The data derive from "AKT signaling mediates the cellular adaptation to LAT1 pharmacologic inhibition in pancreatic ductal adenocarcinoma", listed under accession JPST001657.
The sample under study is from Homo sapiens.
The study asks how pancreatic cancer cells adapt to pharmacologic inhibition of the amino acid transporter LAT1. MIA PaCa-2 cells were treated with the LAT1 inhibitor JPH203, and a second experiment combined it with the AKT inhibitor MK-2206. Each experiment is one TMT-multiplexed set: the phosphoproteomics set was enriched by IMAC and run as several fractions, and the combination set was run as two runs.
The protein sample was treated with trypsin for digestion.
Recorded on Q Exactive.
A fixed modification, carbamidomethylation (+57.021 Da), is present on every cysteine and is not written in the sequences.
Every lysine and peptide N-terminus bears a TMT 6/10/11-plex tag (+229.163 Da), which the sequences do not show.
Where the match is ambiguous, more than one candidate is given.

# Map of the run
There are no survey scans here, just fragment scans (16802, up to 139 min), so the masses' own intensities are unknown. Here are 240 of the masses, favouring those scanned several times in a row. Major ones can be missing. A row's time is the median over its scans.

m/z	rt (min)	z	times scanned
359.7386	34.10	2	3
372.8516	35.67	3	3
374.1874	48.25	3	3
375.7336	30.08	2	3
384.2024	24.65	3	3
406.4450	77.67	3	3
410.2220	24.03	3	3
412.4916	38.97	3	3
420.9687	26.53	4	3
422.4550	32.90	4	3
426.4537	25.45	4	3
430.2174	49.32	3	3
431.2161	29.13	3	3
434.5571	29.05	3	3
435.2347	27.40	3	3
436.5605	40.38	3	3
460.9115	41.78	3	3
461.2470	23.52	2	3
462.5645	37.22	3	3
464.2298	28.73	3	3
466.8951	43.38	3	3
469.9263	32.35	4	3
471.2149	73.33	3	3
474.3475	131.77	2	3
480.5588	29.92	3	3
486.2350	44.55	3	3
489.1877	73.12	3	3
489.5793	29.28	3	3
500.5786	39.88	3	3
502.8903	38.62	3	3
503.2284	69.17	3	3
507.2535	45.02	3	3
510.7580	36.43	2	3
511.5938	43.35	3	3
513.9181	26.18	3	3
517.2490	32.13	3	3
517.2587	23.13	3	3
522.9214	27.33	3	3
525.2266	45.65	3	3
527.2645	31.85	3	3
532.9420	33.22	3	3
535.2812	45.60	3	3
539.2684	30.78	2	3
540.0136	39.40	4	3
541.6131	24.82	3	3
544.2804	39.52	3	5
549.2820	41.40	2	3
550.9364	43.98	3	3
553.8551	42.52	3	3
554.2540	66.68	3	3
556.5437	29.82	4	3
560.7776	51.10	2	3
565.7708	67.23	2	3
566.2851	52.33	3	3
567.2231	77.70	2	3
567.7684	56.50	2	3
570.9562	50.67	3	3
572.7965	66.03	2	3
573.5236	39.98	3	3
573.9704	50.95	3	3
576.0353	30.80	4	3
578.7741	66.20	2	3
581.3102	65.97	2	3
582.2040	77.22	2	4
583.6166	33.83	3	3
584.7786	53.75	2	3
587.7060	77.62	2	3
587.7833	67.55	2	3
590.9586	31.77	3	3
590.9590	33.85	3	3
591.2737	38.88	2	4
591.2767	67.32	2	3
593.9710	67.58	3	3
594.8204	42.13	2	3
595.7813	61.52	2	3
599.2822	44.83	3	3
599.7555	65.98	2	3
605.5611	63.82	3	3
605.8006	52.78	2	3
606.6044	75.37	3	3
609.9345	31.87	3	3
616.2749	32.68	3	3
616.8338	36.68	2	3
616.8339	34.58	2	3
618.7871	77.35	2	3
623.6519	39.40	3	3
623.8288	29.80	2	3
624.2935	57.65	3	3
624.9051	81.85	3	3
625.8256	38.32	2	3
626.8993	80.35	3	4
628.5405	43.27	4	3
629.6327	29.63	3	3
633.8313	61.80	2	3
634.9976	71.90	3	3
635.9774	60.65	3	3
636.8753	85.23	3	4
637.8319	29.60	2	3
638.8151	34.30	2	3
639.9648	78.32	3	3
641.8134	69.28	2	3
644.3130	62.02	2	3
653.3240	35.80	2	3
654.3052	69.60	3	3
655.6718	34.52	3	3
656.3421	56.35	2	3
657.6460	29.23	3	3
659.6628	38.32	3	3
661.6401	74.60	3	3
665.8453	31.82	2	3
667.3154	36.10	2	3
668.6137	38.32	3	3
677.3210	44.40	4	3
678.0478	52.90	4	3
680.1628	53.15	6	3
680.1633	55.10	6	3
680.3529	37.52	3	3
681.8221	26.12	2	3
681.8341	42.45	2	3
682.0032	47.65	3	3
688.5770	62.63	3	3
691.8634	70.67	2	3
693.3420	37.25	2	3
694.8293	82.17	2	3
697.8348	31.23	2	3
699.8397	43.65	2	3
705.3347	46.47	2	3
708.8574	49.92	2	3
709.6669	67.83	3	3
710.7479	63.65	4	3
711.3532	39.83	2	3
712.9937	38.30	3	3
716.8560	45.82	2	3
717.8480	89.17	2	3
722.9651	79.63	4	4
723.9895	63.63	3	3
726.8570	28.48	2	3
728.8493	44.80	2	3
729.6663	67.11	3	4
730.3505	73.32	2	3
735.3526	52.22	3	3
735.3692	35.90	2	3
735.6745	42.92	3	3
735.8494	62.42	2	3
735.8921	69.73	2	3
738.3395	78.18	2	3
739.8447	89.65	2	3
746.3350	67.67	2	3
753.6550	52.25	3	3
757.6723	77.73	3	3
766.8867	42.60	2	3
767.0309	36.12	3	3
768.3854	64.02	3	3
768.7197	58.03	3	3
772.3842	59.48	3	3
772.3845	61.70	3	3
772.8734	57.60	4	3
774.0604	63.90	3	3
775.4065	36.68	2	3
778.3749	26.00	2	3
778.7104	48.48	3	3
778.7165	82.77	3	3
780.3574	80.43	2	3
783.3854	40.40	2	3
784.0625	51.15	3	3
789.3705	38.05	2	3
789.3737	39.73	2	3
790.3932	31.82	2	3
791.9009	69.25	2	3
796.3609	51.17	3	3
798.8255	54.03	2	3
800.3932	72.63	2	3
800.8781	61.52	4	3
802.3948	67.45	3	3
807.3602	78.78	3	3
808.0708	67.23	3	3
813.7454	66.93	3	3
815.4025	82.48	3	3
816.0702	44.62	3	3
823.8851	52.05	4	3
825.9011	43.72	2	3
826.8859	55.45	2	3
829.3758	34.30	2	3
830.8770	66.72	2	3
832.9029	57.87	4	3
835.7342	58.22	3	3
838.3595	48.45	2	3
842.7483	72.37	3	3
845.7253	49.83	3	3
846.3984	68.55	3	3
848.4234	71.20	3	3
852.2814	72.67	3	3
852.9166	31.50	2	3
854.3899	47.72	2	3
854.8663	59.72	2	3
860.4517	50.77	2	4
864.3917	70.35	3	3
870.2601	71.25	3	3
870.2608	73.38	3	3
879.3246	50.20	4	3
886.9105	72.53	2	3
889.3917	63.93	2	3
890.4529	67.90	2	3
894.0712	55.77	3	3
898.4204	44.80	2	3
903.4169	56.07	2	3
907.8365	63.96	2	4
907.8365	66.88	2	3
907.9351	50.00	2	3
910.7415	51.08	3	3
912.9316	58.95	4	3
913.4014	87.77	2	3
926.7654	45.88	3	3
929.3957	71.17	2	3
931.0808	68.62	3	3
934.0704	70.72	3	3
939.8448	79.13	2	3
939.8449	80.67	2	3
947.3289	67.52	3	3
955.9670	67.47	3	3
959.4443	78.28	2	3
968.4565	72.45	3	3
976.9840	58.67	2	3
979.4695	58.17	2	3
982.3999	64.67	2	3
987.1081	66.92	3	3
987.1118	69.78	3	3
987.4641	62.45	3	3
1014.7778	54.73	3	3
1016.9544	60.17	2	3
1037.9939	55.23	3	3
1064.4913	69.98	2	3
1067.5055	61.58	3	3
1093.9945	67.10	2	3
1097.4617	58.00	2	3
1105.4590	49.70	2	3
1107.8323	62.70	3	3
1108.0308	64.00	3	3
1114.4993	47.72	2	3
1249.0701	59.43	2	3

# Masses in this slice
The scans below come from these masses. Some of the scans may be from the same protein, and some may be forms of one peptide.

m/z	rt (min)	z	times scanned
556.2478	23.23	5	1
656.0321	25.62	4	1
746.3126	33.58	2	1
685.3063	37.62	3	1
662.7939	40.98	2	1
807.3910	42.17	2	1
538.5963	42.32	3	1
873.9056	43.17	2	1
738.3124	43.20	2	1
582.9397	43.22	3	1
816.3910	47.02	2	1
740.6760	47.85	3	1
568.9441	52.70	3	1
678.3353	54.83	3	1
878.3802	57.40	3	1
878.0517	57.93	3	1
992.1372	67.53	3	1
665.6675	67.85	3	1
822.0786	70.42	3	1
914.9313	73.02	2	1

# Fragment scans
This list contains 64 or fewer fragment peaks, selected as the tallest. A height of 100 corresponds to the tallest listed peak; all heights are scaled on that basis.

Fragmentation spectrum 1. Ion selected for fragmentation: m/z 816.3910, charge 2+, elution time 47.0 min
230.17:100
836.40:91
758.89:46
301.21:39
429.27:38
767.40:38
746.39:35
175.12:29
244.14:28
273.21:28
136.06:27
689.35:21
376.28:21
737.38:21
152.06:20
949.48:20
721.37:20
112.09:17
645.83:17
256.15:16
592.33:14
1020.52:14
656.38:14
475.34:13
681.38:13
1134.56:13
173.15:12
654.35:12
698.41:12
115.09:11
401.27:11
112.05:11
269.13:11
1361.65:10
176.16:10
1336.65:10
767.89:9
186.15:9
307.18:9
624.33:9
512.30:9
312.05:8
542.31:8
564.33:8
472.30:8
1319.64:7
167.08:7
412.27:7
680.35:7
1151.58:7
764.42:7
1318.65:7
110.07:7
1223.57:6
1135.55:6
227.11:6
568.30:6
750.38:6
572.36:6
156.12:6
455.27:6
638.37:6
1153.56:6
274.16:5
Fragment ions: 230.17 = whole tag; 836.40 = b5; 301.21 = b1; 429.27 = b2; 767.40 = precursor-H3PO4(2+); 175.12 = y1; 244.14 = y2-H3PO4; 273.21 = a1; 949.48 = b6; 721.37 = b4; 112.09 = imm(R-NH3); 645.83 = b9(2+); 592.33 = b3; 1020.52 = b7; 1134.56 = b8; 698.41 = y6-H3PO4; 401.27 = a2; 564.33 = a3; 680.35 = b10-H3PO4(2+); 455.27 = internal IANR
Suggested sequence: AQYEDIANRS[Phospho]R
Confidence: 99%

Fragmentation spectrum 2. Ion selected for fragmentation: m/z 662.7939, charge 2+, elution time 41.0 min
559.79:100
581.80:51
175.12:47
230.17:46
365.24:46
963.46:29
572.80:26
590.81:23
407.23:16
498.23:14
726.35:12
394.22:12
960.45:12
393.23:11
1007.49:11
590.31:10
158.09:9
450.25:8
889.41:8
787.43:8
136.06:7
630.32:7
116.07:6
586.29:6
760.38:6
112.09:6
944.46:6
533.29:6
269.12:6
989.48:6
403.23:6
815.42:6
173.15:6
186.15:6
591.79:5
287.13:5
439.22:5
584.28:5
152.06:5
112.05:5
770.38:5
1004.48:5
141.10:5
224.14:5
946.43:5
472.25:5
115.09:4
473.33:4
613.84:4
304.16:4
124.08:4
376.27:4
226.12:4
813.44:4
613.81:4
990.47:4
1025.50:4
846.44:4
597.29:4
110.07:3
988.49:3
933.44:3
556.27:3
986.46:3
Fragment ions: 175.12 = y1; 230.17 = whole tag; 365.24 = a1; 393.23 = b1; 590.31 = b4-CH4SO; 158.09 = y1-NH3; 450.25 = b2; 630.32 = y6-H3PO4; 112.09 = imm(R-NH3); 533.29 = b3-CH4SO; 403.23 = y3; 287.13 = y2-NH3; 472.25 = y4-H3PO4; 304.16 = y2; 613.81 = precursor-H3PO4(2+); 597.29 = b3
Suggested sequence: YGM[Oxidation]GTS[Phospho]VER
Confidence: 85%
Close rivals: YGM[Oxidation]GT[Phospho]SVER [10%]
The doubt is over which residue is modified.

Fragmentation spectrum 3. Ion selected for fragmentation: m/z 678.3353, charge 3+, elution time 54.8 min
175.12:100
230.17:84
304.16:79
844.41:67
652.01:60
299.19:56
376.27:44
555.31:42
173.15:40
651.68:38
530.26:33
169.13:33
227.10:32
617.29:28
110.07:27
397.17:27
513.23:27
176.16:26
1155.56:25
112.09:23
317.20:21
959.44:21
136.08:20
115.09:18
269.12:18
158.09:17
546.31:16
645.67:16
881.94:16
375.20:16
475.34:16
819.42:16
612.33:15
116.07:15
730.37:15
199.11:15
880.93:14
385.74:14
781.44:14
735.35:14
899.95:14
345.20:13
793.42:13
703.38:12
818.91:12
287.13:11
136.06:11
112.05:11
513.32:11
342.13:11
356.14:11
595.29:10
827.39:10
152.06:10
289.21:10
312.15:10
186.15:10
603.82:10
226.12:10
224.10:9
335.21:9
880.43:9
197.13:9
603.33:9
Fragment ions: 175.12 = y1; 230.17 = whole tag; 304.16 = y2; 844.41 = y7; 530.26 = y4; 617.29 = y5; 397.17 = b1; 513.23 = y4-NH3; 1155.56 = y10; 112.09 = imm(R-NH3); 959.44 = y8; 158.09 = y1-NH3; 546.31 = b8-H3PO4(2+); 645.67 = precursor-H3PO4(3+); 375.20 = b4(2+); 819.42 = y14(2+) 13C; 730.37 = y6; 703.38 = b11-H3PO4(2+); 818.91 = y14(2+); 287.13 = y2-NH3; 356.14 = internal PEE; 595.29 = b8(2+); 827.39 = y7-NH3; 312.15 = internal PVD; 603.82 = b9-H3PO4(2+) 13C; 603.33 = b9-H3PO4(2+)
Suggested sequence: S[Phospho]PVREPVDNLSPEER
Confidence: 99%

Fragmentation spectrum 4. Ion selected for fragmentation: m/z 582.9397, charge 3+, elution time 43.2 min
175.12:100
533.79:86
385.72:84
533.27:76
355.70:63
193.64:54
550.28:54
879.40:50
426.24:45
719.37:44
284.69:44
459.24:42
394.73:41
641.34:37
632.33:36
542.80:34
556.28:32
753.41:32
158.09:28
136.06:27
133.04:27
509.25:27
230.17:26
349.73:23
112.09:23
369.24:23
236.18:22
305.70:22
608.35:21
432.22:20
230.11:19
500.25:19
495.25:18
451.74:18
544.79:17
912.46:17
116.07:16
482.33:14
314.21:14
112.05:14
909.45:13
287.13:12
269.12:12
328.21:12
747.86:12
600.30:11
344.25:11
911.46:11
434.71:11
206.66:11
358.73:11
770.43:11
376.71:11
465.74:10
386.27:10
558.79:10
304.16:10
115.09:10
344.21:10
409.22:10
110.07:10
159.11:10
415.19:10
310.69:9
Fragment ions: 175.12 = y1; 385.72 = b5-H3PO4(2+); 533.27 = y4; 193.64 = b1(2+); 550.28 = precursor-H3PO4(3+); 879.40 = y7; 719.37 = y6; 284.69 = b3-H3PO4(2+); 632.33 = y5; 158.09 = y1-NH3; 133.04 = imm(C(cam)); 509.25 = b7-H3PO4(2+); 230.17 = whole tag; 112.09 = imm(R-NH3); 432.22 = y3; 230.11 = internal TQ; 482.33 = b2-NH3; 287.13 = y2-NH3; 328.21 = b4-H3PO4(2+); 434.71 = b5(2+); 770.43 = b5-H3PO4; 465.74 = b6-H3PO4(2+); 386.27 = b1; 558.79 = b8-H3PO4(2+); 304.16 = y2; 415.19 = y3-NH3
Suggested sequence: RLS[Phospho]SDCSVTQER
Confidence: 95%

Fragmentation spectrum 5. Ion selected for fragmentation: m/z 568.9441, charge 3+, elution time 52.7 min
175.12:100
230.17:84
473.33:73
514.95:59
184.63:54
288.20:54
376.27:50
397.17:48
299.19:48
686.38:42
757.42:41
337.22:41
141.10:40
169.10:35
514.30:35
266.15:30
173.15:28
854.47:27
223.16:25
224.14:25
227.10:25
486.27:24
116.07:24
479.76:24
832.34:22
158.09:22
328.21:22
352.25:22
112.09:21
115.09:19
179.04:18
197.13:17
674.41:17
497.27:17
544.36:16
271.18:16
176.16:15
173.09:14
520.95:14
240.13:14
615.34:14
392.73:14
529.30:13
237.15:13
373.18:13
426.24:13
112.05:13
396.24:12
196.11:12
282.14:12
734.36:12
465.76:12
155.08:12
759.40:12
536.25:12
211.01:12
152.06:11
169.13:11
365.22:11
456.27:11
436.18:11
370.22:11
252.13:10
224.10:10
Fragment ions: 175.12 = y1; 230.17 = whole tag; 288.20 = y2; 158.09 = y1-NH3; 328.21 = b4(2+); 112.09 = imm(R-NH3); 271.18 = y2-NH3; 465.76 = b7(2+); 370.22 = b5-NH3(2+)
Suggested sequence: RTAPTSSEDY[Phospho]LR
Confidence: 30%

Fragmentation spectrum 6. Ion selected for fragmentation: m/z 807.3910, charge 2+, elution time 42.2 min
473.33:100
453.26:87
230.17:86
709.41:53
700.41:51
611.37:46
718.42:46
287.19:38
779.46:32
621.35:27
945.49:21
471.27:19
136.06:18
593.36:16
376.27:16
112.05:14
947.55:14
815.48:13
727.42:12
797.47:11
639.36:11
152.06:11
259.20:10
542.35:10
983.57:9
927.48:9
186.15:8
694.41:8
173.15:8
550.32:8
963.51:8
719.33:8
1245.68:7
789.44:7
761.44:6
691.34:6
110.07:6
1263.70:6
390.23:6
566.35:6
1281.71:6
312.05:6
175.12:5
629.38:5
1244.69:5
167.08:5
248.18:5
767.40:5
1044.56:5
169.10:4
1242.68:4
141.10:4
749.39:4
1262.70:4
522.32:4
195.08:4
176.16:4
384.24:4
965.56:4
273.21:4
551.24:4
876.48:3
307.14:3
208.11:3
Fragment ions: 473.33 = y2; 453.26 = b3-H3PO4; 230.17 = whole tag; 287.19 = b1; 621.35 = b5-H3PO4; 376.27 = y1; 797.47 = y6-H3PO4; 259.20 = a1; 542.35 = y3-H3PO4; 550.32 = b4-H3PO4; 719.33 = b5; 789.44 = b7-H3PO4; 691.34 = a5; 629.38 = y4-H3PO4; 169.10 = internal PA; 141.10 = internal PA-CO; 384.24 = b2; 965.56 = y8-H3PO4; 551.24 = b3; 876.48 = b8-H3PO4
Suggested sequence: GPS[Phospho]PAPASS[Phospho]PK
Confidence: 98%

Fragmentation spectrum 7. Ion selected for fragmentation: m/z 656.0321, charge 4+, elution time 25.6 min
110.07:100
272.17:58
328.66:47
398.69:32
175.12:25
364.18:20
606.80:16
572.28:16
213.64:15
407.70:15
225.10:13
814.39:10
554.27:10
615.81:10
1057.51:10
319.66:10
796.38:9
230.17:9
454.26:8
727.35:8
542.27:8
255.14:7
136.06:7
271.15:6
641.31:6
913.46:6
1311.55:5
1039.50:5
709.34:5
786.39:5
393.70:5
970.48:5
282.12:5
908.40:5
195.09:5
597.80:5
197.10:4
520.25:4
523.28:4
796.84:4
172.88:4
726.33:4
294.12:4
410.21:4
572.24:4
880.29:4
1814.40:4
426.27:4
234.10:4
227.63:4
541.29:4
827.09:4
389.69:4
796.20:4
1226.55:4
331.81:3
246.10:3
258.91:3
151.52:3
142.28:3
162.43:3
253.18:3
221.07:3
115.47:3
Fragment ions: 110.07 = imm(H); 272.17 = y2; 328.66 = b4(2+); 398.69 = b6-H2O(2+); 175.12 = y1; 364.18 = b5(2+); 572.28 = y6-H3PO4; 407.70 = b6(2+); 225.10 = internal HS; 814.39 = b6; 1057.51 = b9; 319.66 = b4-H2O(2+); 796.38 = b6-H2O; 230.17 = whole tag; 454.26 = b2; 727.35 = b5; 255.14 = y2-NH3; 271.15 = b3(2+); 641.31 = b11(2+); 913.46 = b7; 1039.50 = b9-H2O; 786.39 = a6; 970.48 = b8; 282.12 = internal GSH; 195.09 = internal HG; 197.10 = internal HS-CO; 520.25 = b9-H2O(2+); 523.28 = b3-H2O; 726.33 = b13-H2O(2+); 426.27 = a2; 227.63 = b2(2+); 541.29 = b3
Suggested sequence: SHSDASVGSHSSTESEHGSSS[Phospho]PR
Confidence: 85%
Close rivals: SHSDASVGSHSSTESEHGS[Phospho]SSPR [5%]; SHSDASVGSHSSTESEHGSS[Phospho]SPR [5%]
The doubt is over which residue is modified.

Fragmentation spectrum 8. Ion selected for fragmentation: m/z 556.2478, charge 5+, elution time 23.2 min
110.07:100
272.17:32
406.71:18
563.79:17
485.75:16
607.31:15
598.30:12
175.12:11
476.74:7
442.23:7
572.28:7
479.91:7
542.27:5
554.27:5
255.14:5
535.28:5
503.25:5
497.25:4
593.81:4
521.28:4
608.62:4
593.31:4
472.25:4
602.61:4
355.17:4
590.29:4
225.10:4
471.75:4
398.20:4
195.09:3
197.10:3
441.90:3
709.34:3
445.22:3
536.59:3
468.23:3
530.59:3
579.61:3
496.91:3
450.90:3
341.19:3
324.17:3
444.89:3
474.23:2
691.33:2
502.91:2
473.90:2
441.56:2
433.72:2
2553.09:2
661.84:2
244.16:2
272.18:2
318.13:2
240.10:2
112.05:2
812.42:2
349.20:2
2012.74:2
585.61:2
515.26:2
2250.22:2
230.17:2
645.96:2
Compared with scan 7, this peptide measures about 156.10 Da heavier. Recurring here: that scan's y1 and y2. Shifted by that mass, divided by the ion's charge: that scan's b3(2+) to 349.20 (b4(2+) here), b4(2+) to 406.71 (b5(2+) here), b5(2+) to 442.23 (b6(2+) here), b6(2+) to 485.75 (b7(2+) here).
Fragment ions: 110.07 = imm(H); 272.17 = y2; 406.71 = b5(2+); 563.79 = b9(2+); 485.75 = b7(2+); 607.31 = b10(2+); 598.30 = b10-H2O(2+); 175.12 = y1; 476.74 = b7-H2O(2+); 442.23 = b6(2+); 572.28 = y6-H3PO4; 479.91 = b12(3+); 255.14 = y2-NH3; 535.28 = b8(2+); 355.17 = y7-H3PO4(2+); 225.10 = internal SH; 398.20 = b5-NH3(2+); 195.09 = internal HG; 197.10 = internal SH-CO; 709.34 = y7-H3PO4; 450.90 = b11(3+); 341.19 = y3-H3PO4; 324.17 = b7(3+); 433.72 = b6-NH3(2+); 318.13 = internal STE; 812.42 = b5; 349.20 = b4(2+); 585.61 = b15(3+); 515.26 = y5-H3PO4; 230.17 = whole tag
Suggested sequence: RSHSDASVGSHSSTESEHGSSS[Phospho]PR
Confidence: 90%

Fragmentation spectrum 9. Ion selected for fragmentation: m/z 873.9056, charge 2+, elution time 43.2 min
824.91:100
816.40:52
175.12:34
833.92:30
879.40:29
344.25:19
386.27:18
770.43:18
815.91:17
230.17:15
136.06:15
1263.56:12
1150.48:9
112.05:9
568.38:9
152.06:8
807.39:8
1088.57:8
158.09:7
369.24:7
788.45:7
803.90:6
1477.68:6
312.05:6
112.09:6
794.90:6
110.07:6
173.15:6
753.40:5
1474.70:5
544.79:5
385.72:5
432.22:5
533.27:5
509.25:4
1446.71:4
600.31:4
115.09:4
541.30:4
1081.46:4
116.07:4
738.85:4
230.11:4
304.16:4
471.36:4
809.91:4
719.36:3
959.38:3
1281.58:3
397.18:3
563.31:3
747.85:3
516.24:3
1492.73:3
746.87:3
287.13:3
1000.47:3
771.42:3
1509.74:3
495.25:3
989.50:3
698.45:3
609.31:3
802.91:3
The same neutral mass as scan 4, in a different charge state and at about the same time. The peaks in common include that scan's b1, y1, y2, y3, y4, y6 and y7.
Fragment ions: 824.91 = precursor-H3PO4(2+); 175.12 = y1; 879.40 = y7; 386.27 = b1; 770.43 = b5-H3PO4; 230.17 = whole tag; 1263.56 = y11-H3PO4; 1150.48 = y10-H3PO4; 568.38 = b3-H3PO4; 158.09 = y1-NH3; 112.09 = imm(R-NH3); 1474.70 = b11-H3PO4; 432.22 = y3; 533.27 = y4; 509.25 = b7-H3PO4(2+); 1081.46 = y9; 230.11 = internal TQ; 304.16 = y2; 471.36 = a2; 719.36 = y6; 516.24 = y4-NH3; 287.13 = y2-NH3; 609.31 = b9-H3PO4(2+)
Suggested sequence: RLS[Phospho]SDCSVTQER
Confidence: 95%

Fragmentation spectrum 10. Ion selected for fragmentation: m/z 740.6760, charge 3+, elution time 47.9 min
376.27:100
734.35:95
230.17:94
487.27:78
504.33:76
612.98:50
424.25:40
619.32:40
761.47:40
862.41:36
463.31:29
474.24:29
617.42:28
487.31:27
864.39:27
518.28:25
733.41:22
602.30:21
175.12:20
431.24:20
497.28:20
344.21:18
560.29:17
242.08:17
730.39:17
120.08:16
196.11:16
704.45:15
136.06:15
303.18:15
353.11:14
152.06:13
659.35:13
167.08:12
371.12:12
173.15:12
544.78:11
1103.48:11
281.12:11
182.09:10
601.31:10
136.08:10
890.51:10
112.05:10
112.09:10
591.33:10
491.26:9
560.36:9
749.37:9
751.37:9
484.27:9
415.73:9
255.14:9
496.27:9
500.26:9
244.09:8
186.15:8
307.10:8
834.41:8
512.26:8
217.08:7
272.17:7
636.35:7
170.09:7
Fragment ions: 376.27 = y1; 734.35 = b5; 230.17 = whole tag; 504.33 = y2; 619.32 = b4; 761.47 = y5; 862.41 = b6; 617.42 = y3; 487.31 = y2-NH3; 518.28 = b3; 602.30 = b4-NH3; 431.24 = b2; 344.21 = b1; 704.45 = y4; 1103.48 = b9-H3PO4; 601.31 = b4-H2O; 890.51 = y6; 500.26 = b3-H2O; 244.09 = internal DQ; 834.41 = a6; 217.08 = internal TD
Suggested sequence: NSSTDQGS[Phospho]DEEGSLQK
Confidence: 99%

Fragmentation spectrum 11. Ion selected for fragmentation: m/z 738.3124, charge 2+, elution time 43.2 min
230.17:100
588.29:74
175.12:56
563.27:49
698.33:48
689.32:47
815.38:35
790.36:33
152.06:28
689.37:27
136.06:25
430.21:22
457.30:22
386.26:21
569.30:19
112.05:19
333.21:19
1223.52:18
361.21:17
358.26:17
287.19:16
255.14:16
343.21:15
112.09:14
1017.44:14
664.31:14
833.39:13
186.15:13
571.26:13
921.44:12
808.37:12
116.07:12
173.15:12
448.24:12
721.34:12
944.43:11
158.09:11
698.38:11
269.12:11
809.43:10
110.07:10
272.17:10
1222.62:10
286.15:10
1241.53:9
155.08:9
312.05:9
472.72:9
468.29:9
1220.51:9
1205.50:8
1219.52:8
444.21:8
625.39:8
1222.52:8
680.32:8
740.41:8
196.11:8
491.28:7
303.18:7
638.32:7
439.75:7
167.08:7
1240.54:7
Fragment ions: 230.17 = whole tag; 588.29 = y5; 175.12 = y1; 563.27 = b3; 689.32 = precursor-H3PO4(2+); 815.38 = y8-H3PO4; 790.36 = b6-H3PO4; 333.21 = a1; 361.21 = b1; 112.09 = imm(R-NH3); 1017.44 = y10-H3PO4; 664.31 = b4; 571.26 = y5-NH3; 448.24 = b2; 721.34 = b5; 944.43 = b8-H3PO4; 158.09 = y1-NH3; 286.15 = y2-NH3; 303.18 = y2
Suggested sequence: MSDTGS[Phospho]PGMQR
Confidence: 99%

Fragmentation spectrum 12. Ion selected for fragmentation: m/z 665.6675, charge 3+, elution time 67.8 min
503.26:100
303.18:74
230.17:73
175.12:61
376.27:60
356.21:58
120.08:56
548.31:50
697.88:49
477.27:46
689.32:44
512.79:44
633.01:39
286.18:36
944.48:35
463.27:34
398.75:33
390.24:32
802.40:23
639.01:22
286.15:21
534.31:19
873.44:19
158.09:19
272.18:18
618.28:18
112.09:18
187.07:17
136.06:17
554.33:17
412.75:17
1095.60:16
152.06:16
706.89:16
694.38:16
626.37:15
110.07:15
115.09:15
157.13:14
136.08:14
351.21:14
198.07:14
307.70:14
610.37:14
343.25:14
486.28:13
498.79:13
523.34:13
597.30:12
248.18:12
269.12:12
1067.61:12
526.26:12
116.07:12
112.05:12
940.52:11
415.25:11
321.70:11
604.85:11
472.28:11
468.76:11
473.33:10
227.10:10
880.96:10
Fragment ions: 503.26 = y4; 303.18 = y2; 230.17 = whole tag; 175.12 = y1; 356.21 = b5-H3PO4(2+); 548.31 = b9-H3PO4(2+); 697.88 = b12-H3PO4(2+); 477.27 = b7-H3PO4(2+); 689.32 = y6; 512.79 = b8-H3PO4(2+); 633.01 = precursor-H3PO4(3+); 286.18 = b3(2+); 944.48 = y9; 802.40 = y7; 286.15 = y2-NH3; 873.44 = y8; 158.09 = y1-NH3; 618.28 = y5; 112.09 = imm(R-NH3); 187.07 = internal AD; 554.33 = b3-NH3; 412.75 = b6-H3PO4(2+); 1095.60 = b9-H3PO4; 597.30 = b9(2+); 526.26 = b7(2+); 415.25 = b2; 321.70 = b4(2+); 604.85 = b10-H3PO4(2+)
Suggested sequence: GQRAS[Phospho]LEAAIADAEQR
Confidence: 99%

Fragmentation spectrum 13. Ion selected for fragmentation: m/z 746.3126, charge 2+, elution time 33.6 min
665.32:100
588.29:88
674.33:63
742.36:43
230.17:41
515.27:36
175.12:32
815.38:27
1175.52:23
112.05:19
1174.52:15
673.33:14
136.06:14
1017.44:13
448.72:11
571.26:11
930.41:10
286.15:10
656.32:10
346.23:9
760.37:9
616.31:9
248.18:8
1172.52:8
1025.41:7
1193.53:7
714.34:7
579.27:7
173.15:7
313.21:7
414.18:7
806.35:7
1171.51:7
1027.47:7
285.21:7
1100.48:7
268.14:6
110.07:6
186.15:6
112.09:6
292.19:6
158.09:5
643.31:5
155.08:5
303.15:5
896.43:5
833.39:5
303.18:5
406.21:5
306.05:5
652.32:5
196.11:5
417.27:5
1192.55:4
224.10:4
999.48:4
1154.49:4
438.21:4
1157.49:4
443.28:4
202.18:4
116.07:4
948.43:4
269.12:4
Against scan 11, this peptide measures about 16.00 Da heavier. Recurring here: that scan's y1, y2 and y5. Moved by the same mass: that scan's b3 to 579.27.
Fragment ions: 588.29 = y5; 230.17 = whole tag; 515.27 = b3-CH4SO; 175.12 = y1; 815.38 = y8-H3PO4; 673.33 = b5-CH4SO; 1017.44 = y10-H3PO4; 571.26 = y5-NH3; 930.41 = y9-H3PO4; 286.15 = y2-NH3; 616.31 = b4-CH4SO; 714.34 = y7-H3PO4; 579.27 = b3; 414.18 = internal PGMQ; 806.35 = b6-H3PO4; 112.09 = imm(R-NH3); 158.09 = y1-NH3; 303.18 = y2
Suggested sequence: M[Oxidation]SDTGS[Phospho]PGMQR
Confidence: 95%
Close rivals: M[Oxidation]SDT[Phospho]GSPGMQR [5%]
The doubt is over which residue is modified.

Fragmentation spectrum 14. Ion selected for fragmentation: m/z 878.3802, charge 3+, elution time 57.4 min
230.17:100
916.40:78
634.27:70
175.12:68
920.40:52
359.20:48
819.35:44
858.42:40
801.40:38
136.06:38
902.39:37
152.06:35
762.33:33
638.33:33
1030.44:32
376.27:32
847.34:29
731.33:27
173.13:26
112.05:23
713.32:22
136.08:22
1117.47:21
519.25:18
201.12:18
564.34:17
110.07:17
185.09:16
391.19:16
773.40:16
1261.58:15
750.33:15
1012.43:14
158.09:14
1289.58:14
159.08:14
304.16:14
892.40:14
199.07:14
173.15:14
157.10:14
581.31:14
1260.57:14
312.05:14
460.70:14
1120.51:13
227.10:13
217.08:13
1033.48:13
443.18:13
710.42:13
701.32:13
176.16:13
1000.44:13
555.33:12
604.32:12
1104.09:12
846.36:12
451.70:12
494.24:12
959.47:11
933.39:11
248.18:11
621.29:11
Fragment ions: 230.17 = whole tag; 634.27 = b3; 175.12 = y1; 920.40 = b6; 359.20 = y3; 819.35 = b5; 858.42 = y17-H3PO4(2+); 902.39 = b6-H2O; 762.33 = b4; 1030.44 = y10-NH3; 731.33 = y7-H2O; 519.25 = b2; 1261.58 = b10-H3PO4 13C; 158.09 = y1-NH3; 892.40 = a6; 1260.57 = b10-H3PO4; 1120.51 = b8; 1033.48 = b7; 846.36 = y8-NH3; 933.39 = y9-NH3
Suggested sequence: ECDQGTLSAS[Phospho]LNPSNSESSPSR picked at isotope +1
Confidence: 40%
Close rivals: ECDQGTLSASLNPSNSESS[Phospho]PSR picked at isotope +1 [20%]; ECDQGTLSAS[Phospho]LN[Deamidated]PSNSESSPSR [10%]; ECDQGTLSAS[Phospho]LNPSN[Deamidated]SESSPSR [5%]

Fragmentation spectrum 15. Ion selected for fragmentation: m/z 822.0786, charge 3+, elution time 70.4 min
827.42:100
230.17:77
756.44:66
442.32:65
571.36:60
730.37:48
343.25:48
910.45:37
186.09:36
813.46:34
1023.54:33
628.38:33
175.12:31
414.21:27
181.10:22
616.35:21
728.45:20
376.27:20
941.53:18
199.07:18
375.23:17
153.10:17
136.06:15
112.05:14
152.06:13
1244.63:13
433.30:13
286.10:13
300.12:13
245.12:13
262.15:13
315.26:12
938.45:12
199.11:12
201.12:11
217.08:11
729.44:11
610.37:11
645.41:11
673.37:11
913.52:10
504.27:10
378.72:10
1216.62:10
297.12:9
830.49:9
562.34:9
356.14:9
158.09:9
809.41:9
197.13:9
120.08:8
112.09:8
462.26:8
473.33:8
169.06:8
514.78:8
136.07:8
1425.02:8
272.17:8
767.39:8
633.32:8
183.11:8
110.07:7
Fragment ions: 827.42 = y7; 230.17 = whole tag; 756.44 = b5; 442.32 = b2; 571.36 = b3; 730.37 = y6; 343.25 = b1; 910.45 = y8-H3PO4; 186.09 = internal GQ; 813.46 = b6; 1023.54 = y9-H3PO4; 628.38 = b4; 175.12 = y1; 414.21 = y7(2+); 728.45 = a5; 941.53 = b7; 199.07 = internal SE-H2O; 375.23 = y3; 1244.63 = b10; 245.12 = y2-NH3; 262.15 = y2; 315.26 = a1; 201.12 = internal IS; 217.08 = internal SE; 610.37 = b4-H2O; 913.52 = a7; 504.27 = y4; 1216.62 = a10; 356.14 = internal PEE; 158.09 = y1-NH3; 809.41 = y7-H2O; 112.09 = imm(R-NH3); 633.32 = y5; 183.11 = internal IS-H2O
Suggested sequence: IVEGQGQSSEVIT[Phospho]PPEEISR
Confidence: 99%

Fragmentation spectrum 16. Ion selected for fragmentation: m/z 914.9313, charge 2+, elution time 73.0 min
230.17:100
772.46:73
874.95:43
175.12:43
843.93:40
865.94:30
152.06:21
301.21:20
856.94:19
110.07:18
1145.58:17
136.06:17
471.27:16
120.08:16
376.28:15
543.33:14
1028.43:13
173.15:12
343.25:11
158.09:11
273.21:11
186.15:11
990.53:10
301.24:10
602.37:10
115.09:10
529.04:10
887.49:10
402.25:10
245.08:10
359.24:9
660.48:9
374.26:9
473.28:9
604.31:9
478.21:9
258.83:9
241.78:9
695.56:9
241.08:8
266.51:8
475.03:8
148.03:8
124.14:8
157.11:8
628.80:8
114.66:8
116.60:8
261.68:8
Fragment ions: 230.17 = whole tag; 772.46 = y7; 175.12 = y1; 865.94 = precursor-H3PO4(2+); 301.21 = b1; 1145.58 = y10; 471.27 = b3-H3PO4; 158.09 = y1-NH3; 273.21 = a1; 887.49 = y8; 402.25 = b2; 359.24 = y3; 374.26 = a2; 473.28 = y4; 157.11 = y1-H2O
Suggested sequence: ATS[Phospho]DEEDSVLNIAR
Confidence: 98%

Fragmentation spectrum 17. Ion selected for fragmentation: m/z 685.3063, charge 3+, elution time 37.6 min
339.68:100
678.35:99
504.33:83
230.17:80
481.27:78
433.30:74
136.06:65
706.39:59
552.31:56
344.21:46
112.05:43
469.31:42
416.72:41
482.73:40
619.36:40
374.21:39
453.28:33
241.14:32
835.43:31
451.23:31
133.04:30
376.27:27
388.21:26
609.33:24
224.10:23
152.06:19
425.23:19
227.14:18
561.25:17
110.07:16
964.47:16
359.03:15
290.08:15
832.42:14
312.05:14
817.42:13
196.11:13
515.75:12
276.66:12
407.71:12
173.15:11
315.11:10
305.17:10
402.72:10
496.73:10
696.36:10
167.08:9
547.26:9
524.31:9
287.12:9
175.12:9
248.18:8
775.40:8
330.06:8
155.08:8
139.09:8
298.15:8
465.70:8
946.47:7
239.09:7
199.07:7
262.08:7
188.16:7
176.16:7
Fragment ions: 339.68 = b5-H3PO4(2+); 678.35 = b5-H3PO4; 504.33 = y3; 230.17 = whole tag; 481.27 = b2; 433.30 = y2; 706.39 = y5; 552.31 = b3; 344.21 = b1; 416.72 = b7-H3PO4(2+); 619.36 = y4; 453.28 = a2; 241.14 = b2(2+); 835.43 = y6; 133.04 = imm(C(cam)); 376.27 = y1; 388.21 = b6-H3PO4(2+); 609.33 = b4; 561.25 = b9-H3PO4(2+); 110.07 = imm(H); 964.47 = y7; 290.08 = internal CE; 832.42 = b7-H3PO4; 817.42 = y6-H2O; 276.66 = b3(2+); 315.11 = internal PGC; 305.17 = b4(2+); 496.73 = b8-H3PO4(2+); 524.31 = a3; 775.40 = b6-H3PO4; 155.08 = internal PG; 465.70 = b7(2+); 946.47 = y7-H2O; 262.08 = internal CE-CO
Suggested sequence: NHAGS[Phospho]PGCEESDAGK
Confidence: 99%

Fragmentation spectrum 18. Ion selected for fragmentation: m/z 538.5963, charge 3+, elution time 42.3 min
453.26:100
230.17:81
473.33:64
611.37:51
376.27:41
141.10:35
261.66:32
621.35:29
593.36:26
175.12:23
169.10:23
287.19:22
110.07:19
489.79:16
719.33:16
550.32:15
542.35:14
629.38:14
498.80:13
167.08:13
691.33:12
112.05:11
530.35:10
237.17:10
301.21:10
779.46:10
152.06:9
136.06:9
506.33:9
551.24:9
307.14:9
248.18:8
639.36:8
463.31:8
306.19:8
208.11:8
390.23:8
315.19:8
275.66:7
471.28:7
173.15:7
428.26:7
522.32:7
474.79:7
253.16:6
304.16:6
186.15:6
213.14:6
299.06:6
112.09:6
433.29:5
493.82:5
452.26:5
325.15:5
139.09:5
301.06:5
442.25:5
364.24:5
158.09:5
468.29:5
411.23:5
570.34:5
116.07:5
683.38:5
The same neutral mass as scan 6, at another charge and at about the same time. Recurring here: scan 6's b1, b3, b5, y1 and y2.
Fragment ions: 453.26 = b3-H3PO4; 230.17 = whole tag; 473.33 = y2; 376.27 = y1; 621.35 = b5-H3PO4; 287.19 = b1; 719.33 = b5; 550.32 = b4-H3PO4; 542.35 = y3-H3PO4; 629.38 = y4-H3PO4; 691.33 = a5; 237.17 = y2(2+); 551.24 = b3; 315.19 = y4-H3PO4(2+)
Suggested sequence: GPS[Phospho]PAPASS[Phospho]PK
Confidence: 95%

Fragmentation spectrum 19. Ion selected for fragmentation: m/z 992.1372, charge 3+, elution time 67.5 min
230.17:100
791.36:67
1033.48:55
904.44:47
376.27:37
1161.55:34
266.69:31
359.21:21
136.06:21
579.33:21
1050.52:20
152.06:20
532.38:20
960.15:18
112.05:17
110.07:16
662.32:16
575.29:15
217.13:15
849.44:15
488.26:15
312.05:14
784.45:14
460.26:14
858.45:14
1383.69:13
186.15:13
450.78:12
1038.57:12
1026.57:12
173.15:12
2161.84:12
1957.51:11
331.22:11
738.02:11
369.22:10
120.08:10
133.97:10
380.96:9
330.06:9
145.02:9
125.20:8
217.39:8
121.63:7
Fragment ions: 230.17 = whole tag; 791.36 = b5; 1033.48 = b7; 904.44 = b6; 376.27 = y1; 1161.55 = b8; 266.69 = y2(2+); 359.21 = b1; 579.33 = y9-H3PO4(2+); 532.38 = y2; 662.32 = b4; 575.29 = b3; 488.26 = b2; 784.45 = y5-NH3; 460.26 = a2; 858.45 = y14-H3PO4(2+); 450.78 = y6(2+); 331.22 = a1; 120.08 = imm(F)
Suggested sequence: EESSELEQPFAQDTS[Phospho]SVGPDRK
Confidence: 45%
Close rivals: EESSELEQPFAQDTSS[Phospho]VGPDRK [30%]; EESSELEQPFAQDT[Phospho]SSVGPDRK [25%]
The doubt is over which residue is modified.

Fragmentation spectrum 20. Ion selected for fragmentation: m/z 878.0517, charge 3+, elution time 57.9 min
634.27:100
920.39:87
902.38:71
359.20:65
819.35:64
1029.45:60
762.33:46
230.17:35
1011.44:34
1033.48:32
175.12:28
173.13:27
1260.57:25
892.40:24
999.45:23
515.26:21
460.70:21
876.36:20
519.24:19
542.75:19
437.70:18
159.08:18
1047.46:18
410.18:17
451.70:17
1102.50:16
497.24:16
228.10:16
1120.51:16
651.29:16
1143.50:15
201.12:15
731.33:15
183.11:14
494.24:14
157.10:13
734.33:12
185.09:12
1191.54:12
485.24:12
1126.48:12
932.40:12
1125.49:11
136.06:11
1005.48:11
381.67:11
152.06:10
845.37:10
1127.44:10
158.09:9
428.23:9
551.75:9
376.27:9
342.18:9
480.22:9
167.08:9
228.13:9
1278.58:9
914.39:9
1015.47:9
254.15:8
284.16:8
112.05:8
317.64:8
Fragment ions: 634.27 = b3; 920.39 = b6; 902.38 = b6-H2O; 359.20 = y3; 819.35 = b5; 1029.45 = y10-H3PO4; 762.33 = b4; 230.17 = whole tag; 1033.48 = b7; 175.12 = y1; 173.13 = internal LS-CO; 1260.57 = b10-H2O; 892.40 = a6; 515.26 = y5-H3PO4; 519.24 = b2; 159.08 = internal GT; 1102.50 = b8-H2O; 1120.51 = b8; 1143.50 = y11-H3PO4; 201.12 = internal LS; 731.33 = y7-H3PO4; 183.11 = internal LS-H2O; 157.10 = internal PS-CO; 734.33 = a4; 185.09 = internal PS; 1191.54 = b9; 932.40 = y9-H3PO4; 1005.48 = a7; 845.37 = y8-H3PO4; 158.09 = y1-NH3; 428.23 = y4-H3PO4; 342.18 = y3-NH3; 167.08 = internal PS-H2O; 228.13 = internal LN; 1278.58 = b10; 1015.47 = b7-H2O
Suggested sequence: ECDQGTLSASLNPSNSESS[Phospho]PSR
Confidence: 95%

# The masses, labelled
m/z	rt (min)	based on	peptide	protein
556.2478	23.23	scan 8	RSHSDASVGSHSSTESEHGSSS[Phospho]PR	DNMBP
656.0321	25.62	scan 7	SHSDASVGSHSSTESEHGSSS[Phospho]PR (site uncertain)	DNMBP
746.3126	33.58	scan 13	M[Oxidation]SDTGS[Phospho]PGMQR (site uncertain)	KIF1B
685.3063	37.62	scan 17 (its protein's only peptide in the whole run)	NHAGS[Phospho]PGCEESDAGK	CASP2 (rests on one peptide)
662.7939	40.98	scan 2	YGM[Oxidation]GTS[Phospho]VER (site uncertain)	PDHA1
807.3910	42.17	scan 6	GPS[Phospho]PAPASS[Phospho]PK	SCAF1
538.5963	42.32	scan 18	GPS[Phospho]PAPASS[Phospho]PK	SCAF1
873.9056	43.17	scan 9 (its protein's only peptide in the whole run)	RLS[Phospho]SDCSVTQER	NEK4 (rests on one peptide)
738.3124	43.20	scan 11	MSDTGS[Phospho]PGMQR	KIF1B
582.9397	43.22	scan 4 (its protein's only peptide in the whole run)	RLS[Phospho]SDCSVTQER	NEK4 (rests on one peptide)
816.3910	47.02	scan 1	AQYEDIANRS[Phospho]R	KRT8 (or a close relative)
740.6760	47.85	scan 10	NSSTDQGS[Phospho]DEEGSLQK	GTF3C1
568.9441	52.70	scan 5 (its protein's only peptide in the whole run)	RTAPTSSEDY[Phospho]LR (only a guess)	BRCA2, if the peptide is right (rests on one peptide)
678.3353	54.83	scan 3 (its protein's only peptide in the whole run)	S[Phospho]PVREPVDNLSPEER	RBM23 (rests on one peptide)
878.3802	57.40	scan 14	ECDQGTLSAS[Phospho]LNPSNSESSPSR picked at isotope +1 (only a guess)	DNMBP, if the peptide is right
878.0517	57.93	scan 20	ECDQGTLSASLNPSNSESS[Phospho]PSR	DNMBP
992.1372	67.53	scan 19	EESSELEQPFAQDTS[Phospho]SVGPDRK (site uncertain)	SAFB (or a close relative)
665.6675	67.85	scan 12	GQRAS[Phospho]LEAAIADAEQR	KRT8 (or a close relative)
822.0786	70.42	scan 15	IVEGQGQSSEVIT[Phospho]PPEEISR	KIF1B
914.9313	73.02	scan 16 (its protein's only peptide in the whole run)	ATS[Phospho]DEEDSVLNIAR	ANKRD36C (rests on one peptide)

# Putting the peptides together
- Scans 1 and 12: 2 peptides of Keratin, type II cytoskeletal 8 (KRT8, P05787). These scans cover residues 265-275 and 326-341 of its 483 residues. 1 of the peptides could also come from a close relative.
- Scans 7, 8 and 20: 3 peptides of Dynamin-binding protein (DNMBP, Q6XZF7). These scans cover residues 1350-1373 and 1412-1433 of its 1577 residues. Scan 14 may belong here too.
- Scans 11, 13 and 15: 2 peptides of Kinesin-like protein KIF1B (KIF1B, O60333). These scans cover residues 1063-1082 and 1449-1459 of its 1816 residues.